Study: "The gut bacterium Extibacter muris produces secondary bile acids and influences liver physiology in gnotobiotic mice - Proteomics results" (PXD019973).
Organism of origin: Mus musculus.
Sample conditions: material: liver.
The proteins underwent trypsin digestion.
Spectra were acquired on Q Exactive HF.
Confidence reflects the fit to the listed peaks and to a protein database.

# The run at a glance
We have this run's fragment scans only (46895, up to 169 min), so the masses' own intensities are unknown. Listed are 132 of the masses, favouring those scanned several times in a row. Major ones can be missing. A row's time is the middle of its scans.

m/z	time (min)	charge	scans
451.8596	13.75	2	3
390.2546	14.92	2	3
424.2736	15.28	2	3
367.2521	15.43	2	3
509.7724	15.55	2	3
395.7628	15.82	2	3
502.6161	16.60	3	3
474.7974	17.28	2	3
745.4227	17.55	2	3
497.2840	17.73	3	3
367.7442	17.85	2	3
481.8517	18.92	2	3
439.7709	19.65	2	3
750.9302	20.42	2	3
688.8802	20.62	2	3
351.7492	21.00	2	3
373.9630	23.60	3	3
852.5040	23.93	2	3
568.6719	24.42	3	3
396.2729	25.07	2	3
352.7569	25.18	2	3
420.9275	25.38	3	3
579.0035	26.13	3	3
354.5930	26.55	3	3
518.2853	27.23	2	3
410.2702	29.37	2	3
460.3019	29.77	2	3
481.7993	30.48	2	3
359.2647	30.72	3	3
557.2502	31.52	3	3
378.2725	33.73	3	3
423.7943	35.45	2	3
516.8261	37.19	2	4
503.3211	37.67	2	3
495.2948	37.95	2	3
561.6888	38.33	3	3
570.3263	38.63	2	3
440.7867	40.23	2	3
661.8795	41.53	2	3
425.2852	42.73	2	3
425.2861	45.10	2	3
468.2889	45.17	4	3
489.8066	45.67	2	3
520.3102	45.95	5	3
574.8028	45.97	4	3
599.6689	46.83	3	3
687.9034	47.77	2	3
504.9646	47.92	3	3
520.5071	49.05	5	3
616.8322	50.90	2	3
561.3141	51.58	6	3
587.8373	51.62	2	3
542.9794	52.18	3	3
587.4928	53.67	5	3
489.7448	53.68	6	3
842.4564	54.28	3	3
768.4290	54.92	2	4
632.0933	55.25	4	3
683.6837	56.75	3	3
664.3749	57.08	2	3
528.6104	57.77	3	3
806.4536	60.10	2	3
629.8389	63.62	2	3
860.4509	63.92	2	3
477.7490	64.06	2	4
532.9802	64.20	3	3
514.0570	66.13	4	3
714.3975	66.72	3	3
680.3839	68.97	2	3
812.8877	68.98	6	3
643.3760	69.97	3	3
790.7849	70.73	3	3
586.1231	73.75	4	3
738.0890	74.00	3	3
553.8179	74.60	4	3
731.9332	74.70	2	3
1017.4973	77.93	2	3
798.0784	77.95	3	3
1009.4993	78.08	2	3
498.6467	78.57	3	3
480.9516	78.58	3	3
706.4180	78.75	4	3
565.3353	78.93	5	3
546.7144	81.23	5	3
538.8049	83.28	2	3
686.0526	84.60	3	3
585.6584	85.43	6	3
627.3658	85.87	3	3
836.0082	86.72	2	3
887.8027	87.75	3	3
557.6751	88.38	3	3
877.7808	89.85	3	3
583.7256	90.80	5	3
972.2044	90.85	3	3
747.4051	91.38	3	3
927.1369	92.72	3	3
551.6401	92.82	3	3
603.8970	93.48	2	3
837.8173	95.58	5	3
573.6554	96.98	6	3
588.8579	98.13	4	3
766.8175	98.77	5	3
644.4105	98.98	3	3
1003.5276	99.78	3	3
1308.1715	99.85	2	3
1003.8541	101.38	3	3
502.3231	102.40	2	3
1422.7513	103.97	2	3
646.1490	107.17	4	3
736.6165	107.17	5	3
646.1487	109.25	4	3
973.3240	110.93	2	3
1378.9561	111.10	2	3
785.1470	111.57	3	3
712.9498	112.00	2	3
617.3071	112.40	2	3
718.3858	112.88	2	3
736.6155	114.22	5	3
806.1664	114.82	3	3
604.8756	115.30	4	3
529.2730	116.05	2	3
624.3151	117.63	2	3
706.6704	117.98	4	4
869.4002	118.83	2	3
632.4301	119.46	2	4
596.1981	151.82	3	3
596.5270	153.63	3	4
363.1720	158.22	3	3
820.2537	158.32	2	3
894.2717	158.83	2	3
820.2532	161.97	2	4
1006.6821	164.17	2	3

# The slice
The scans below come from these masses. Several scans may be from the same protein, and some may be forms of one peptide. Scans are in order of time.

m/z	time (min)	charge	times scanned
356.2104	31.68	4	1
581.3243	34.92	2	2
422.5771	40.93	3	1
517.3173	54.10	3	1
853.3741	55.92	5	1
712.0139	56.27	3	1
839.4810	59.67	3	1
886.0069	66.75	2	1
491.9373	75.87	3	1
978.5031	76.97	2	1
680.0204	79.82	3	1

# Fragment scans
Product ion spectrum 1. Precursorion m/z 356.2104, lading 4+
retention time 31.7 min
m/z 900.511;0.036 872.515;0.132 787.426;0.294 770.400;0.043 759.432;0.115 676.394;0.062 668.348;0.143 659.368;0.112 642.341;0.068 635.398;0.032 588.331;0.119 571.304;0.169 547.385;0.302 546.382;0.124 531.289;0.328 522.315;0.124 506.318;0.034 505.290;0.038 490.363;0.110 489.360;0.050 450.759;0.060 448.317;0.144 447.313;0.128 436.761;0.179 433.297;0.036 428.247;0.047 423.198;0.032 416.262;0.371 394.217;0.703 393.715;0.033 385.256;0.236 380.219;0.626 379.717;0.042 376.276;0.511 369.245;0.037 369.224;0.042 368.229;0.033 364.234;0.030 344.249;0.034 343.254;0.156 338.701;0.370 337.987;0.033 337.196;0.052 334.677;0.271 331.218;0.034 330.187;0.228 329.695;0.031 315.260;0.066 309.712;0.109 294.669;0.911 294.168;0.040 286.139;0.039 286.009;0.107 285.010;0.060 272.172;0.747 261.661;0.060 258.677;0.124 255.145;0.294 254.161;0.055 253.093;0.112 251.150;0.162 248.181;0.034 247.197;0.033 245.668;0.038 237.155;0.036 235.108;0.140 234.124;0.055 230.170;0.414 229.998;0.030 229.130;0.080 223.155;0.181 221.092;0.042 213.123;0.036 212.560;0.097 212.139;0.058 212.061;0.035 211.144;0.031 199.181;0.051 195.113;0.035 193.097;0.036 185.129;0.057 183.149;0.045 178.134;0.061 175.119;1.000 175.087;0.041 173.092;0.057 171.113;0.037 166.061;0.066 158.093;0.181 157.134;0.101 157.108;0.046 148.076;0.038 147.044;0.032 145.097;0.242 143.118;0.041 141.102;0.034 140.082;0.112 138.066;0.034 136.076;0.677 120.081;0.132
Assignment: [TMT6plex]-RSDAQIHIPR
Conf.: almost certain
From: Alpha-1-antitrypsin 1-4 (Serpina1d, Q00897)
Explained peaks: 175.119 [y1+ +R], 272.172 [y2+ +P], 385.256 [y3+ +I], 522.315 [y4+ +H], 261.661 [y4++], 635.398 [y5+ +I], 237.155 [b2++ +[TMT6plex]-RS], 588.331 [b3+ +D], 294.669 [b3++], 659.368 [b4+ +A], 330.187 [b4++], 787.426 [b5+ +Q], 394.217 [b5++], 900.511 [b6+ +I], 450.759 [b6++], 157.108 [y1-H2O+], 158.093 [y1-NH3+], 254.161 [y2-H2O+], 255.145 [y2-NH3+], 368.229 [y3-NH3+], 505.290 [y4-NH3+], 571.304 [b3-NH3+], 642.341 [b4-NH3+], 770.400 [b5-NH3+], 759.432 [a5+], 872.515 [a6+], 364.234 [internal IHI], 230.170 [cleaved tag]

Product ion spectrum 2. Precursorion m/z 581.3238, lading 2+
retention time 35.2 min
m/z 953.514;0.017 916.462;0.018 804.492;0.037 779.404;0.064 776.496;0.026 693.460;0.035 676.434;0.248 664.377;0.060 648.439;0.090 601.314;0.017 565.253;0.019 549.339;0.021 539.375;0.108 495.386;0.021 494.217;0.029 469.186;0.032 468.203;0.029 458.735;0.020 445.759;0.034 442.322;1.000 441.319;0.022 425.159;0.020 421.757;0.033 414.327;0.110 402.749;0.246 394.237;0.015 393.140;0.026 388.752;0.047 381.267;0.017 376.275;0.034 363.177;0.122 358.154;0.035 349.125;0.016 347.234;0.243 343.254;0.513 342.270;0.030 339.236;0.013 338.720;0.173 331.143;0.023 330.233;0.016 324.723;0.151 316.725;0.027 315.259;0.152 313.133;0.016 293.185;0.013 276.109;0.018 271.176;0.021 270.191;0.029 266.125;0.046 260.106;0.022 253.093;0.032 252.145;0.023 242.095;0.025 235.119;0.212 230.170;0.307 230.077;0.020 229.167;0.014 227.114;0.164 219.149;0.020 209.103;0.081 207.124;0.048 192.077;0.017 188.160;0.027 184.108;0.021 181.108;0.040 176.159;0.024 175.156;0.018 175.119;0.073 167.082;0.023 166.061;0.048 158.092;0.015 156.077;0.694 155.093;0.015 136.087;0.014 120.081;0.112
Assignment: [TMT6plex]-LVPHQMAH
Conf.: almost certain
From: Cytochrome c oxidase subunit 5B, mitochondrial (Cox5b, P19536)
Explained peaks: 156.077 [y1+ +H], 227.114 [y2+ +A], 358.154 [y3+ +M], 343.254 [b1+ +[TMT6plex]-L], 442.322 [b2+ +V], 539.375 [b3+ +P], 676.434 [b4+ +H], 338.720 [b4++], 804.492 [b5+ +Q], 402.749 [b5++], 209.103 [y2-H2O+], 468.203 [y4-H2O+], 469.186 [y4-NH3+], 394.237 [b5-NH3++], 315.259 [a1+], 414.327 [a2+], 648.439 [a4+], 776.496 [a5+], 207.124 [internal PH-CO], 235.119 [internal PH], 260.106 [internal QM], 266.125 [internal HQ], 331.143 [internal QMA], 363.177 [internal PHQ], 494.217 [internal PHQM], 565.253 [internal PHQMA], 230.170 [cleaved tag]

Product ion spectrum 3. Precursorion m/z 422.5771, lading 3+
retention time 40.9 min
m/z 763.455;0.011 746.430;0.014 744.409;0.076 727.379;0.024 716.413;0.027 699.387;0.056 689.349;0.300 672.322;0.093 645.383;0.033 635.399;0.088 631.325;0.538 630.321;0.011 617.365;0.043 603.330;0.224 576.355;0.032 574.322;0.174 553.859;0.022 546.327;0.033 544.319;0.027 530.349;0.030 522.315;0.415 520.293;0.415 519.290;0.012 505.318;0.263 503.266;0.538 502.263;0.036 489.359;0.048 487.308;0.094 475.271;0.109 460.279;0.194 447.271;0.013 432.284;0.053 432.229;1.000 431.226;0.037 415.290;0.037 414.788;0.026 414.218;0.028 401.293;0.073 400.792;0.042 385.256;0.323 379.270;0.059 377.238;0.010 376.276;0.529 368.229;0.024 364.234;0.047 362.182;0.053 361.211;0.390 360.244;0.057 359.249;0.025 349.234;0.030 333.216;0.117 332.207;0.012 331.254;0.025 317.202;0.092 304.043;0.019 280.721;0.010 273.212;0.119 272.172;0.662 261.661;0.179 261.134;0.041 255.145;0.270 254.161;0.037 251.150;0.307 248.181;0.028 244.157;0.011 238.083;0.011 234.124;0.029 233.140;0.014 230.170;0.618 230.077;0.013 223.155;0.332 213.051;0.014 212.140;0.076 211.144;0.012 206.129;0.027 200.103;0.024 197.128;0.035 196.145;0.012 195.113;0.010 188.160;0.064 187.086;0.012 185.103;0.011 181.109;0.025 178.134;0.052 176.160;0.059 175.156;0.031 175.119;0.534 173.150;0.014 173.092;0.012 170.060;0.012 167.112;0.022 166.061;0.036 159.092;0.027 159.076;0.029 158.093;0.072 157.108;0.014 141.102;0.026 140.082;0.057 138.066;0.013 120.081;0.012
Against scan 1, the neutral mass is about 156.10 Da lighter. Recurring here: that scan's y1+, y2+, y3+, y4+, y4++ and y5+. Shifted by that mass: scan 1's b3+ to 432.229 (b2+ here), b4+ to 503.266 (b3+ here), b5+ to 631.325 (b4+ here), b6+ to 744.409 (b5+ here).
Assignment: [TMT6plex]-SDAQIHIPR
Conf.: almost certain
From: Alpha-1-antitrypsin 1-4 (Serpina1d, Q00897)
Explained peaks: 175.119 [y1+ +R], 272.172 [y2+ +P], 385.256 [y3+ +I], 522.315 [y4+ +H], 261.661 [y4++], 635.399 [y5+ +I], 763.455 [y6+ +Q], 317.202 [b1+ +[TMT6plex]-S], 432.229 [b2+ +D], 503.266 [b3+ +A], 631.325 [b4+ +Q], 744.409 [b5+ +I], 157.108 [y1-H2O+], 158.093 [y1-NH3+], 254.161 [y2-H2O+], 255.145 [y2-NH3+], 368.229 [y3-NH3+], 746.430 [y6-NH3+], 414.218 [b2-H2O+], 727.379 [b5-NH3+], 603.330 [a4+], 716.413 [a5+], 200.103 [internal AQ], 211.144 [internal IP], 223.155 [internal IH-CO], 251.150 [internal IH], 364.234 [internal IHI], 230.170 [cleaved tag]

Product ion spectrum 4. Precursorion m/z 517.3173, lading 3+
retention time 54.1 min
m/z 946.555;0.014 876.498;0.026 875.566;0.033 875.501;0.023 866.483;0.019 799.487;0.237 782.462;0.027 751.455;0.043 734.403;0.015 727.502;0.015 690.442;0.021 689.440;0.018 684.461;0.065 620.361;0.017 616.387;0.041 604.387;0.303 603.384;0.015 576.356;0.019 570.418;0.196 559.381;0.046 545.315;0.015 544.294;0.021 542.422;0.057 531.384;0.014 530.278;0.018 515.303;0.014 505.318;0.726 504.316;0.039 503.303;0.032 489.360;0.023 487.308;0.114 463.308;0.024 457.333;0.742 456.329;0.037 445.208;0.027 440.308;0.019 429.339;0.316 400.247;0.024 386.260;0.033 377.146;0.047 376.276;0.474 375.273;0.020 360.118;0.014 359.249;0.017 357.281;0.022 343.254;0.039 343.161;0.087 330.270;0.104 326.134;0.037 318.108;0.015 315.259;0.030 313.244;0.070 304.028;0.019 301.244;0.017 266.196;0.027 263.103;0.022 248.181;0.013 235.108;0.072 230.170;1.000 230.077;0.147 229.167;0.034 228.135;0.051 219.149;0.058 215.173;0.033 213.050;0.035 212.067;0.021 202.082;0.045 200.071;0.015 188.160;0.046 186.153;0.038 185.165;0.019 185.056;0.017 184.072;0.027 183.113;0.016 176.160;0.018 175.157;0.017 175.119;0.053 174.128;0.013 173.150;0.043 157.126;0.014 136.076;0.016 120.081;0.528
Assignment: K[TMT6plex]VINDFVEK[TMT6plex]
Conf.: highly likely
Alternatives: [TMT6plex]-KVINDFVEK[TMT6plex] (less likely)
The site of the modification is ambiguous.
From: Alpha-1-antitrypsin 1-4 (Serpina1d, Q00897) (or a close relative)
Explained peaks for the first candidate: 376.276 [y1+ +K[TMT6plex]], 505.318 [y2+ +E], 604.387 [y3+ +V], 751.455 [y4+ +F], 866.483 [y5+ +D], 457.333 [b2+ +K[TMT6plex]V], 570.418 [b3+ +I], 684.461 [b4+ +N], 799.487 [b5+ +D], 400.247 [b5++], 946.555 [b6+ +F], 359.249 [y1-NH3+], 487.308 [y2-H2O+], 440.308 [b2-NH3+], 782.462 [b5-NH3+], 330.270 [a1+], 429.339 [a2+], 542.422 [a3+], 202.082 [internal ND-CO], 228.135 [internal IN], 230.077 [internal ND], 235.108 [internal DF-CO], 263.103 [internal DF], 343.161 [internal IND], 377.146 [internal NDF], 120.081 [immonium F], 230.170 [cleaved tag]

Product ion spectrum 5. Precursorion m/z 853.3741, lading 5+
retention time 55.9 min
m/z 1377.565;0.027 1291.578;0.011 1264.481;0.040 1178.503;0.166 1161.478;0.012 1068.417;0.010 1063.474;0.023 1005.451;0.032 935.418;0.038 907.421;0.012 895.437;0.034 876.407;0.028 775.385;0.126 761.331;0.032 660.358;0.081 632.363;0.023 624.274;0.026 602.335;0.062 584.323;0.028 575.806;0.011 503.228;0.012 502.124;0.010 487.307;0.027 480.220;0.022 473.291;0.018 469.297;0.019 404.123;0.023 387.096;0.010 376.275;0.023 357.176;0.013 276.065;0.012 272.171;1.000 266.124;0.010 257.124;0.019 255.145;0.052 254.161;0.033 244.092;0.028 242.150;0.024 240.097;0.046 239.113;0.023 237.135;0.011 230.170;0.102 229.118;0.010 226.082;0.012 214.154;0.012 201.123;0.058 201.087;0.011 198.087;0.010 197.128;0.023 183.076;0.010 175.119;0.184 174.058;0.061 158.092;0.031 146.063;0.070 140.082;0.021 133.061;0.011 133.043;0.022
Assignment: [Acetyl]-MEK[TMT6plex]DC[Carbamidomethyl]QDIQQLDSEENDHQLSGDDEHGSHVQDPR
Conf.: highly likely
From: Asialoglycoprotein receptor 2 (Asgr2, P24721)
Explained peaks: 175.119 [y1+ +R], 272.171 [y2+ +P], 895.437 [y8+], 174.058 [b1+ +[Acetyl]-M], 660.358 [b3+ +EK[TMT6plex]], 775.385 [b4+ +D], 935.418 [b5+ +C[Carbamidomethyl]], 1063.474 [b6+ +Q], 1178.503 [b7+ +D], 1291.578 [b8+ +I], 158.092 [y1-NH3+], 254.161 [y2-H2O+], 255.145 [y2-NH3+], 1161.478 [b7-NH3+], 146.063 [a1+], 632.363 [a3+], 907.421 [a5+], 201.123 [internal LS], 214.154 [internal IQ-CO], 229.118 [internal DI], 237.135 [internal HV], 242.150 [internal IQ], 244.092 [internal QD], 257.124 [internal QQ], 266.124 [internal HQ], 276.065 [internal DC[Carbamidomethyl]], 357.176 [internal QDI], 404.123 [internal DC[Carbamidomethyl]Q], 469.297 [internal EK[TMT6plex]-H2O], 473.291 [internal K[TMT6plex]D], 480.220 [internal HVQD], 487.307 [internal EK[TMT6plex]], 584.323 [internal EK[TMT6plex]D-H2O], 602.335 [internal EK[TMT6plex]D], 133.043 [immonium C(cam)], 230.170 [cleaved tag]

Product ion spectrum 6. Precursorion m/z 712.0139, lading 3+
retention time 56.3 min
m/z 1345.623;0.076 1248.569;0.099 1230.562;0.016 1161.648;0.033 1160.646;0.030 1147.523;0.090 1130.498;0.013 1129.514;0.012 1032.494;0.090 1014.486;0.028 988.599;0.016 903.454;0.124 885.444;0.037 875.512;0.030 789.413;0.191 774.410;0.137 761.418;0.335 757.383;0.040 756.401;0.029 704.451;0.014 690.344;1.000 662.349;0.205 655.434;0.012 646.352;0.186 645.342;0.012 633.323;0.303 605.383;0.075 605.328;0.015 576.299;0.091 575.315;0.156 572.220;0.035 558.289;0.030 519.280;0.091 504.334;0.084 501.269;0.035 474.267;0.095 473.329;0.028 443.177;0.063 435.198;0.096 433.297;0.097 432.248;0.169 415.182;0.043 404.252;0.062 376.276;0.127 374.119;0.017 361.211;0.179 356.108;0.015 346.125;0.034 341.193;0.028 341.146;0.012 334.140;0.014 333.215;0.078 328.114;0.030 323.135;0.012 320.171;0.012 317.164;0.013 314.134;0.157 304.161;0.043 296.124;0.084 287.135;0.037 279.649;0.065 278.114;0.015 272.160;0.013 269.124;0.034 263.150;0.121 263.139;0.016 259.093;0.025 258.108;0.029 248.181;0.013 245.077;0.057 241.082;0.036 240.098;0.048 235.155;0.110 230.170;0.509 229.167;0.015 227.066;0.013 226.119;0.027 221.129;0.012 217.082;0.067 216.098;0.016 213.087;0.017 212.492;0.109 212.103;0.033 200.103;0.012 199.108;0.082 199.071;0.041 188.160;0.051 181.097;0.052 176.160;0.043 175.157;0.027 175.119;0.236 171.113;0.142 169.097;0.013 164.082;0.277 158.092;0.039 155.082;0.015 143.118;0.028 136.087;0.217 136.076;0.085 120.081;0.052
Assignment: [TMT6plex]-MASGGGVPTDEEQATGLER
Conf.: almost certain
From: Cytochrome c oxidase subunit 5B, mitochondrial (Cox5b, P19536)
Explained peaks: 175.119 [y1+ +R], 304.161 [y2+ +E], 474.267 [y4+ +GL], 575.315 [y5+ +T], 646.352 [y6+ +A], 774.410 [y7+ +Q], 903.454 [y8+ +E], 1032.494 [y9+ +E], 1147.523 [y10+ +D], 1248.569 [y11+ +T], 1345.623 [y12+ +P], 361.211 [b1+ +[TMT6plex]-M], 432.248 [b2+ +A], 519.280 [b3+ +S], 576.299 [b4+ +G], 633.323 [b5+ +G], 690.344 [b6+ +G], 789.413 [b7+ +V], 158.092 [y1-NH3+], 287.135 [y2-NH3+], 279.649 [y5-NH3++], 756.401 [y7-H2O+], 757.383 [y7-NH3+], 885.444 [y8-H2O+], 1014.486 [y9-H2O+], 1129.514 [y10-H2O+], 1130.498 [y10-NH3+], 1230.562 [y11-H2O+], 501.269 [b3-H2O+], 558.289 [b4-H2O+], 333.215 [a1+], 404.252 [a2+], 605.328 [a5+], 662.349 [a6+], 761.418 [a7+], 143.118 [internal GL-CO], 171.113 [internal GL], 181.097 [internal PT-H2O], 199.071 [internal TD-H2O], 199.108 [internal PT], 200.103 [internal QA], 216.098 [internal ASG], 217.082 [internal TD], 227.066 [internal DE-H2O], 240.098 [internal EQ-H2O], 241.082 [internal EE-H2O], 245.077 [internal DE], 258.108 [internal EQ], 259.093 [internal EE], 272.160 [internal TGL], 296.124 [internal PTD-H2O], 314.134 [internal PTD], 328.114 [internal TDE-H2O], 346.125 [internal TDE], 356.108 [internal DEE-H2O], 374.119 [internal DEE], 443.177 [internal PTDE], 572.220 [internal PTDEE], 230.170 [cleaved tag]

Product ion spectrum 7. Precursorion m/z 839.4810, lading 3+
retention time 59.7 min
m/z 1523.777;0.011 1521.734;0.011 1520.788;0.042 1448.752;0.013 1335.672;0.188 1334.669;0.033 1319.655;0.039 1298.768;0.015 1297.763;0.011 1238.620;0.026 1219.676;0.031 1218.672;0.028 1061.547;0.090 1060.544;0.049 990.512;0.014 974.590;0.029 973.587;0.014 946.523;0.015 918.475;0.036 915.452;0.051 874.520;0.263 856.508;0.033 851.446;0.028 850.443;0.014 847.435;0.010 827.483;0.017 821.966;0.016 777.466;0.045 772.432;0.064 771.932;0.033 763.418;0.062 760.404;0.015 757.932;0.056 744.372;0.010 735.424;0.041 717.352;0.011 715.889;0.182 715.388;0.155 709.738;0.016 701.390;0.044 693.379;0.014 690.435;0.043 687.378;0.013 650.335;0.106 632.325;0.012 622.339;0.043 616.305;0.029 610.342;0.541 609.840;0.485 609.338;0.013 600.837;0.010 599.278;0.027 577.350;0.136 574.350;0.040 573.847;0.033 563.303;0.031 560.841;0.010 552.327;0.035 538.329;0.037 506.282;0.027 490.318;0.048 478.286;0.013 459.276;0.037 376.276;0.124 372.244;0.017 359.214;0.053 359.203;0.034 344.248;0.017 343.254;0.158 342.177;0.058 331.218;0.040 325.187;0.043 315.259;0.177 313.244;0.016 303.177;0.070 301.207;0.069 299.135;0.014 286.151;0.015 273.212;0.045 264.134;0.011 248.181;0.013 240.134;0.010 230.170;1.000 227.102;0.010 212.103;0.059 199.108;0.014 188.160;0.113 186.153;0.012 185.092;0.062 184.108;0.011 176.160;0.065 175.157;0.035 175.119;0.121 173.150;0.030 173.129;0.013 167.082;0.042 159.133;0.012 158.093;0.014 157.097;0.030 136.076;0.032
Assignment: [TMT6plex]-AASGTK[TMT6plex]EDPNLVPSISNK[TMT6plex] with an M+1 precursor
Conf.: highly likely
From: Cytochrome c oxidase subunit 5B, mitochondrial (Cox5b, P19536)
Explained peaks: 376.276 [y1+ +K[TMT6plex]], 490.318 [y2+ +N], 577.350 [y3+ +S], 690.435 [y4+ +I], 777.466 [y5+ +S], 874.520 [y6+ +P], 973.587 [y7+ +V], 1297.763 [y10+ +PNL], 301.207 [b1+ +[TMT6plex]-A], 372.244 [b2+ +A], 459.276 [b3+ +S], 552.327 [b7++], 1218.672 [b8+ +D], 609.840 [b8++], 715.388 [b10++ +PN], 771.932 [b11++ +L], 856.508 [y6-H2O+], 600.837 [b8-H2O++], 763.418 [b11-NH3++], 273.212 [a1+], 344.248 [a2+], 325.187 [internal PNL], 230.170 [cleaved tag], 610.342 [b8++ iso1], 715.889 [b10++ iso1], 772.432 [b11++ iso1], 974.590 [y7+ iso1], 1219.676 [b8+ iso1], 1298.768 [y10+ iso1]

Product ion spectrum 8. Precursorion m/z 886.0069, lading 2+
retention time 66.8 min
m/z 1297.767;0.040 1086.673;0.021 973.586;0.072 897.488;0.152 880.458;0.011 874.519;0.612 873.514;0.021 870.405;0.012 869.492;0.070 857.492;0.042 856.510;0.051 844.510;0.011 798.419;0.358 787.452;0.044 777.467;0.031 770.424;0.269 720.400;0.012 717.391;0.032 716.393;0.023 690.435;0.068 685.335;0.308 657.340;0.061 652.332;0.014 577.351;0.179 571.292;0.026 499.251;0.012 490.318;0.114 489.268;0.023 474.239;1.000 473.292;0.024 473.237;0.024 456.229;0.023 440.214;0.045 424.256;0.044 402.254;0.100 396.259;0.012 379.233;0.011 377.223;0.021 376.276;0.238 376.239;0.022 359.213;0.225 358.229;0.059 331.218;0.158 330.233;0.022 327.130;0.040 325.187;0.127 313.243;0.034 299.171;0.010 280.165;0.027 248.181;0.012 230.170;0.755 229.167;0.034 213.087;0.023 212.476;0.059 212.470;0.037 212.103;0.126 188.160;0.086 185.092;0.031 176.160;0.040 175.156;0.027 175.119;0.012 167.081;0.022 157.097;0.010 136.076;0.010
Assignment: [TMT6plex]-EDPNLVPSISNK[TMT6plex]
Conf.: almost certain
From: Cytochrome c oxidase subunit 5B, mitochondrial (Cox5b, P19536)
Explained peaks: 376.276 [y1+ +K[TMT6plex]], 490.318 [y2+ +N], 577.351 [y3+ +S], 690.435 [y4+ +I], 777.467 [y5+ +S], 874.519 [y6+ +P], 973.586 [y7+ +V], 1086.673 [y8+ +L], 1297.767 [y10+ +PN], 359.213 [b1+ +[TMT6plex]-E], 474.239 [b2+ +D], 571.292 [b3+ +P], 685.335 [b4+ +N], 798.419 [b5+ +L], 897.488 [b6+ +V], 473.292 [y2-NH3+], 856.510 [y6-H2O+], 857.492 [y6-NH3+], 456.229 [b2-H2O+], 880.458 [b6-NH3+], 331.218 [a1+], 657.340 [a4+], 770.424 [a5+], 869.492 [a6+], 157.097 [internal PS-CO], 167.081 [internal PS-H2O], 185.092 [internal PS], 212.103 [internal PN], 213.087 [internal DP], 325.187 [internal PNL], 327.130 [internal DPN], 424.256 [internal PNLV], 440.214 [internal DPNL], 499.251 [internal PSISN], 230.170 [cleaved tag]

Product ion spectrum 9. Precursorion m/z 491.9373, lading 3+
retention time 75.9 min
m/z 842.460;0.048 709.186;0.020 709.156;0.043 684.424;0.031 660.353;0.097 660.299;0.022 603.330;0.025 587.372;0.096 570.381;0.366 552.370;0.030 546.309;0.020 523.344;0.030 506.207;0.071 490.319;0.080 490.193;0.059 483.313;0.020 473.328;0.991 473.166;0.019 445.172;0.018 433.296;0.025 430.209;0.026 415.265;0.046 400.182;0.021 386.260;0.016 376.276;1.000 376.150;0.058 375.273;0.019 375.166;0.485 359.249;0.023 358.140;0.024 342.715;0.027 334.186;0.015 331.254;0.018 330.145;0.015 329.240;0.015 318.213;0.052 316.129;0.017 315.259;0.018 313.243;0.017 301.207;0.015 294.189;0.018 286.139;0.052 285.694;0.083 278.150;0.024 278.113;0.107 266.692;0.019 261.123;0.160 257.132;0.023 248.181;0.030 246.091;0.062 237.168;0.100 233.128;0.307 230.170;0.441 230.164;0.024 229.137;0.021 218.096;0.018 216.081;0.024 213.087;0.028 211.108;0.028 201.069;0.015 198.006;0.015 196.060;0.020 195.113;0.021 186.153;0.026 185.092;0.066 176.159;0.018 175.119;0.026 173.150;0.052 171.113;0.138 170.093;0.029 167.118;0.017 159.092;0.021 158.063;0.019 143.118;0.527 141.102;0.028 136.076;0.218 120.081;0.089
Assignment: GLDPYNMLPPK[TMT6plex]
Conf.: almost certain
From: Cytochrome c oxidase subunit 5B, mitochondrial (Cox5b, P19536)
Explained peaks: 376.276 [y1+ +K[TMT6plex]], 473.328 [y2+ +P], 237.168 [y2++], 570.381 [y3+ +P], 285.694 [y3++], 546.309 [y7++], 171.113 [b2+ +GL], 286.139 [b3+ +D], 660.299 [b6+ +PYN], 359.249 [y1-NH3+], 552.370 [y3-H2O+], 143.118 [a2+], 167.118 [internal PP-CO], 185.092 [internal DP-CO], 195.113 [internal PP], 213.087 [internal DP], 218.096 [internal NM-CO], 233.128 [internal PY-CO], 246.091 [internal NM], 261.123 [internal PY], 278.113 [internal YN], 375.166 [internal PYN], 376.150 [internal DPY], 490.193 [internal DPYN], 506.207 [internal PYNM], 136.076 [immonium Y], 230.170 [cleaved tag]

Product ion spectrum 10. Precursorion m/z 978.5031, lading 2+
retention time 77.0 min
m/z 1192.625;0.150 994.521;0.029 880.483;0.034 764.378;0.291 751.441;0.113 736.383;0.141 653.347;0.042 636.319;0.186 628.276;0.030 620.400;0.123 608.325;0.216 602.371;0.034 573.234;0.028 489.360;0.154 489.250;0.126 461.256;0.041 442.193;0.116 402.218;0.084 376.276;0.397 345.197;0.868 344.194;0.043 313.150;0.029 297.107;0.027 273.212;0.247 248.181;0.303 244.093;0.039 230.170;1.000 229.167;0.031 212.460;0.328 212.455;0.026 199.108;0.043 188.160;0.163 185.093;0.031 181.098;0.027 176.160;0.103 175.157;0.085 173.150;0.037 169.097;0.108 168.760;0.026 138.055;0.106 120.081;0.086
Assignment: [TMT6plex]-N[Deamidated]GSFQPTNEMMLK[TMT6plex]
Conf.: almost certain
From: Acyl-CoA-binding domain-containing protein 5 (Acbd5, Q5XG73)
Explained peaks: 376.276 [y1+ +K[TMT6plex]], 489.360 [y2+ +L], 620.400 [y3+ +M], 751.441 [y4+ +M], 880.483 [y5+ +E], 994.521 [y6+ +N], 1192.625 [y8+ +PT], 345.197 [b1+ +[TMT6plex]-N[Deamidated]], 402.218 [b2+ +G], 489.250 [b3+ +S], 636.319 [b4+ +F], 764.378 [b5+ +Q], 461.256 [a3+], 608.325 [a4+], 736.383 [a5+], 181.098 [internal PT-H2O], 199.108 [internal PT], 244.093 [internal NE], 313.150 [internal PTN], 442.193 [internal PTNE], 573.234 [internal PTNEM], 120.081 [immonium F], 230.170 [cleaved tag]

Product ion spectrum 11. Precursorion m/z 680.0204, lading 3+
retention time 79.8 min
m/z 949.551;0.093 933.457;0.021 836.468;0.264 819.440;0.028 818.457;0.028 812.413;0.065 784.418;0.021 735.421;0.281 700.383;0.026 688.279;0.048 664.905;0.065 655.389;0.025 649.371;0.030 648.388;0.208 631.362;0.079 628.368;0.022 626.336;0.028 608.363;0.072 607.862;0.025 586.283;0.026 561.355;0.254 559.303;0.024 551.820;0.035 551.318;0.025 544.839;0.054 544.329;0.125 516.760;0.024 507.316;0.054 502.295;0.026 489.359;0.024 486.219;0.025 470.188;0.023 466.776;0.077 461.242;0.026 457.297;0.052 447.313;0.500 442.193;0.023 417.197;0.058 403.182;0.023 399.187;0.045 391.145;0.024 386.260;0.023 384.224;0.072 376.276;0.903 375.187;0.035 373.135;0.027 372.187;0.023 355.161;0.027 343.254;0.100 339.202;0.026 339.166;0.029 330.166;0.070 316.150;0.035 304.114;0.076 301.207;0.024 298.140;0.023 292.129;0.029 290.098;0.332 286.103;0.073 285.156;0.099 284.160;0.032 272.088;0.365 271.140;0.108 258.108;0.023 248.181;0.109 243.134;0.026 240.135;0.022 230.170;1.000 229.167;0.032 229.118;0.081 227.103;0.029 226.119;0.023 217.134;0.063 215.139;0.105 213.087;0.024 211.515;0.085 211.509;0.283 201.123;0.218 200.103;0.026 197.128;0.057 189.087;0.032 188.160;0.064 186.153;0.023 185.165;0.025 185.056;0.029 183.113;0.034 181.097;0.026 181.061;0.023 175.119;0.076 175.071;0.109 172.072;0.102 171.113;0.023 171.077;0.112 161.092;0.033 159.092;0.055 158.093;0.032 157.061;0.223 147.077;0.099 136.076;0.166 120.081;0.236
Assignment: SSDLTSDLGNVLTSSNAK[TMT6plex]
Conf.: almost certain
From: Acyl-CoA-binding domain-containing protein 5 (Acbd5, Q5XG73)
Explained peaks: 376.276 [y1+ +K[TMT6plex]], 447.313 [y2+ +A], 561.355 [y3+ +N], 648.388 [y4+ +S], 735.421 [y5+ +S], 836.468 [y6+ +T], 949.551 [y7+ +L], 175.071 [b2+ +SS], 290.098 [b3+ +D], 403.182 [b4+ +L], 544.329 [y3-NH3+], 631.362 [y4-NH3+], 819.440 [y6-NH3+], 157.061 [b2-H2O+], 272.088 [b3-H2O+], 486.219 [b5-H2O+], 688.279 [b7-H2O+], 147.077 [a2+], 375.187 [a4+], 161.092 [internal TS-CO], 171.077 [internal TS-H2O], 171.113 [internal LG], 172.072 [internal GN], 189.087 [internal TS], 197.128 [internal LT-H2O], 201.123 [internal DL-CO], 215.139 [internal LT], 229.118 [internal DL], 271.140 [internal GNV], 285.156 [internal LGN], 286.103 [internal TSD-H2O], 298.140 [internal SDL-H2O], 304.114 [internal TSD], 316.150 [internal SDL], 330.166 [internal DLT], 384.224 [internal LGNV], 417.197 [internal SDLT], 230.170 [cleaved tag]

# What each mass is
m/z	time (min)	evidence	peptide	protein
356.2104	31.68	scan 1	[TMT6plex]-RSDAQIHIPR	Serpina1d
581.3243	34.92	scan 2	[TMT6plex]-LVPHQMAH	Cox5b
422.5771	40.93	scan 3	[TMT6plex]-SDAQIHIPR	Serpina1d
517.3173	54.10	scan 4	K[TMT6plex]VINDFVEK[TMT6plex] (site uncertain)	Serpina1d (or a close relative)
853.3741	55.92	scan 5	[Acetyl]-MEK[TMT6plex]DC[Carbamidomethyl]QDIQQLDSEENDHQLSGDDEHGSHVQDPR	Asgr2
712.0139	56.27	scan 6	[TMT6plex]-MASGGGVPTDEEQATGLER	Cox5b
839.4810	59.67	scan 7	[TMT6plex]-AASGTK[TMT6plex]EDPNLVPSISNK[TMT6plex] with an M+1 precursor	Cox5b
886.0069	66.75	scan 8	[TMT6plex]-EDPNLVPSISNK[TMT6plex]	Cox5b
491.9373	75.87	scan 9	GLDPYNMLPPK[TMT6plex]	Cox5b
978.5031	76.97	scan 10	[TMT6plex]-N[Deamidated]GSFQPTNEMMLK[TMT6plex]	Acbd5
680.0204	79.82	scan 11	SSDLTSDLGNVLTSSNAK[TMT6plex]	Acbd5

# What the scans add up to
- Scans 1, 3 and 4: 3 peptides of Alpha-1-antitrypsin 1-4 (Serpina1d, Q00897). These scans cover residues 173-181 and 299-308 of its 413 residues. 1 of the peptides could also come from a close relative.
- Scans 2, 6, 7, 8 and 9: 5 peptides of Cytochrome c oxidase subunit 5B, mitochondrial (Cox5b, P19536). These scans cover residues 30-48, 57-85 and 121-128 of its 128 residues.
- Scans 10 and 11: 2 peptides of Acyl-CoA-binding domain-containing protein 5 (Acbd5, Q5XG73). These scans cover residues 61-73 and 159-176 of its 508 residues.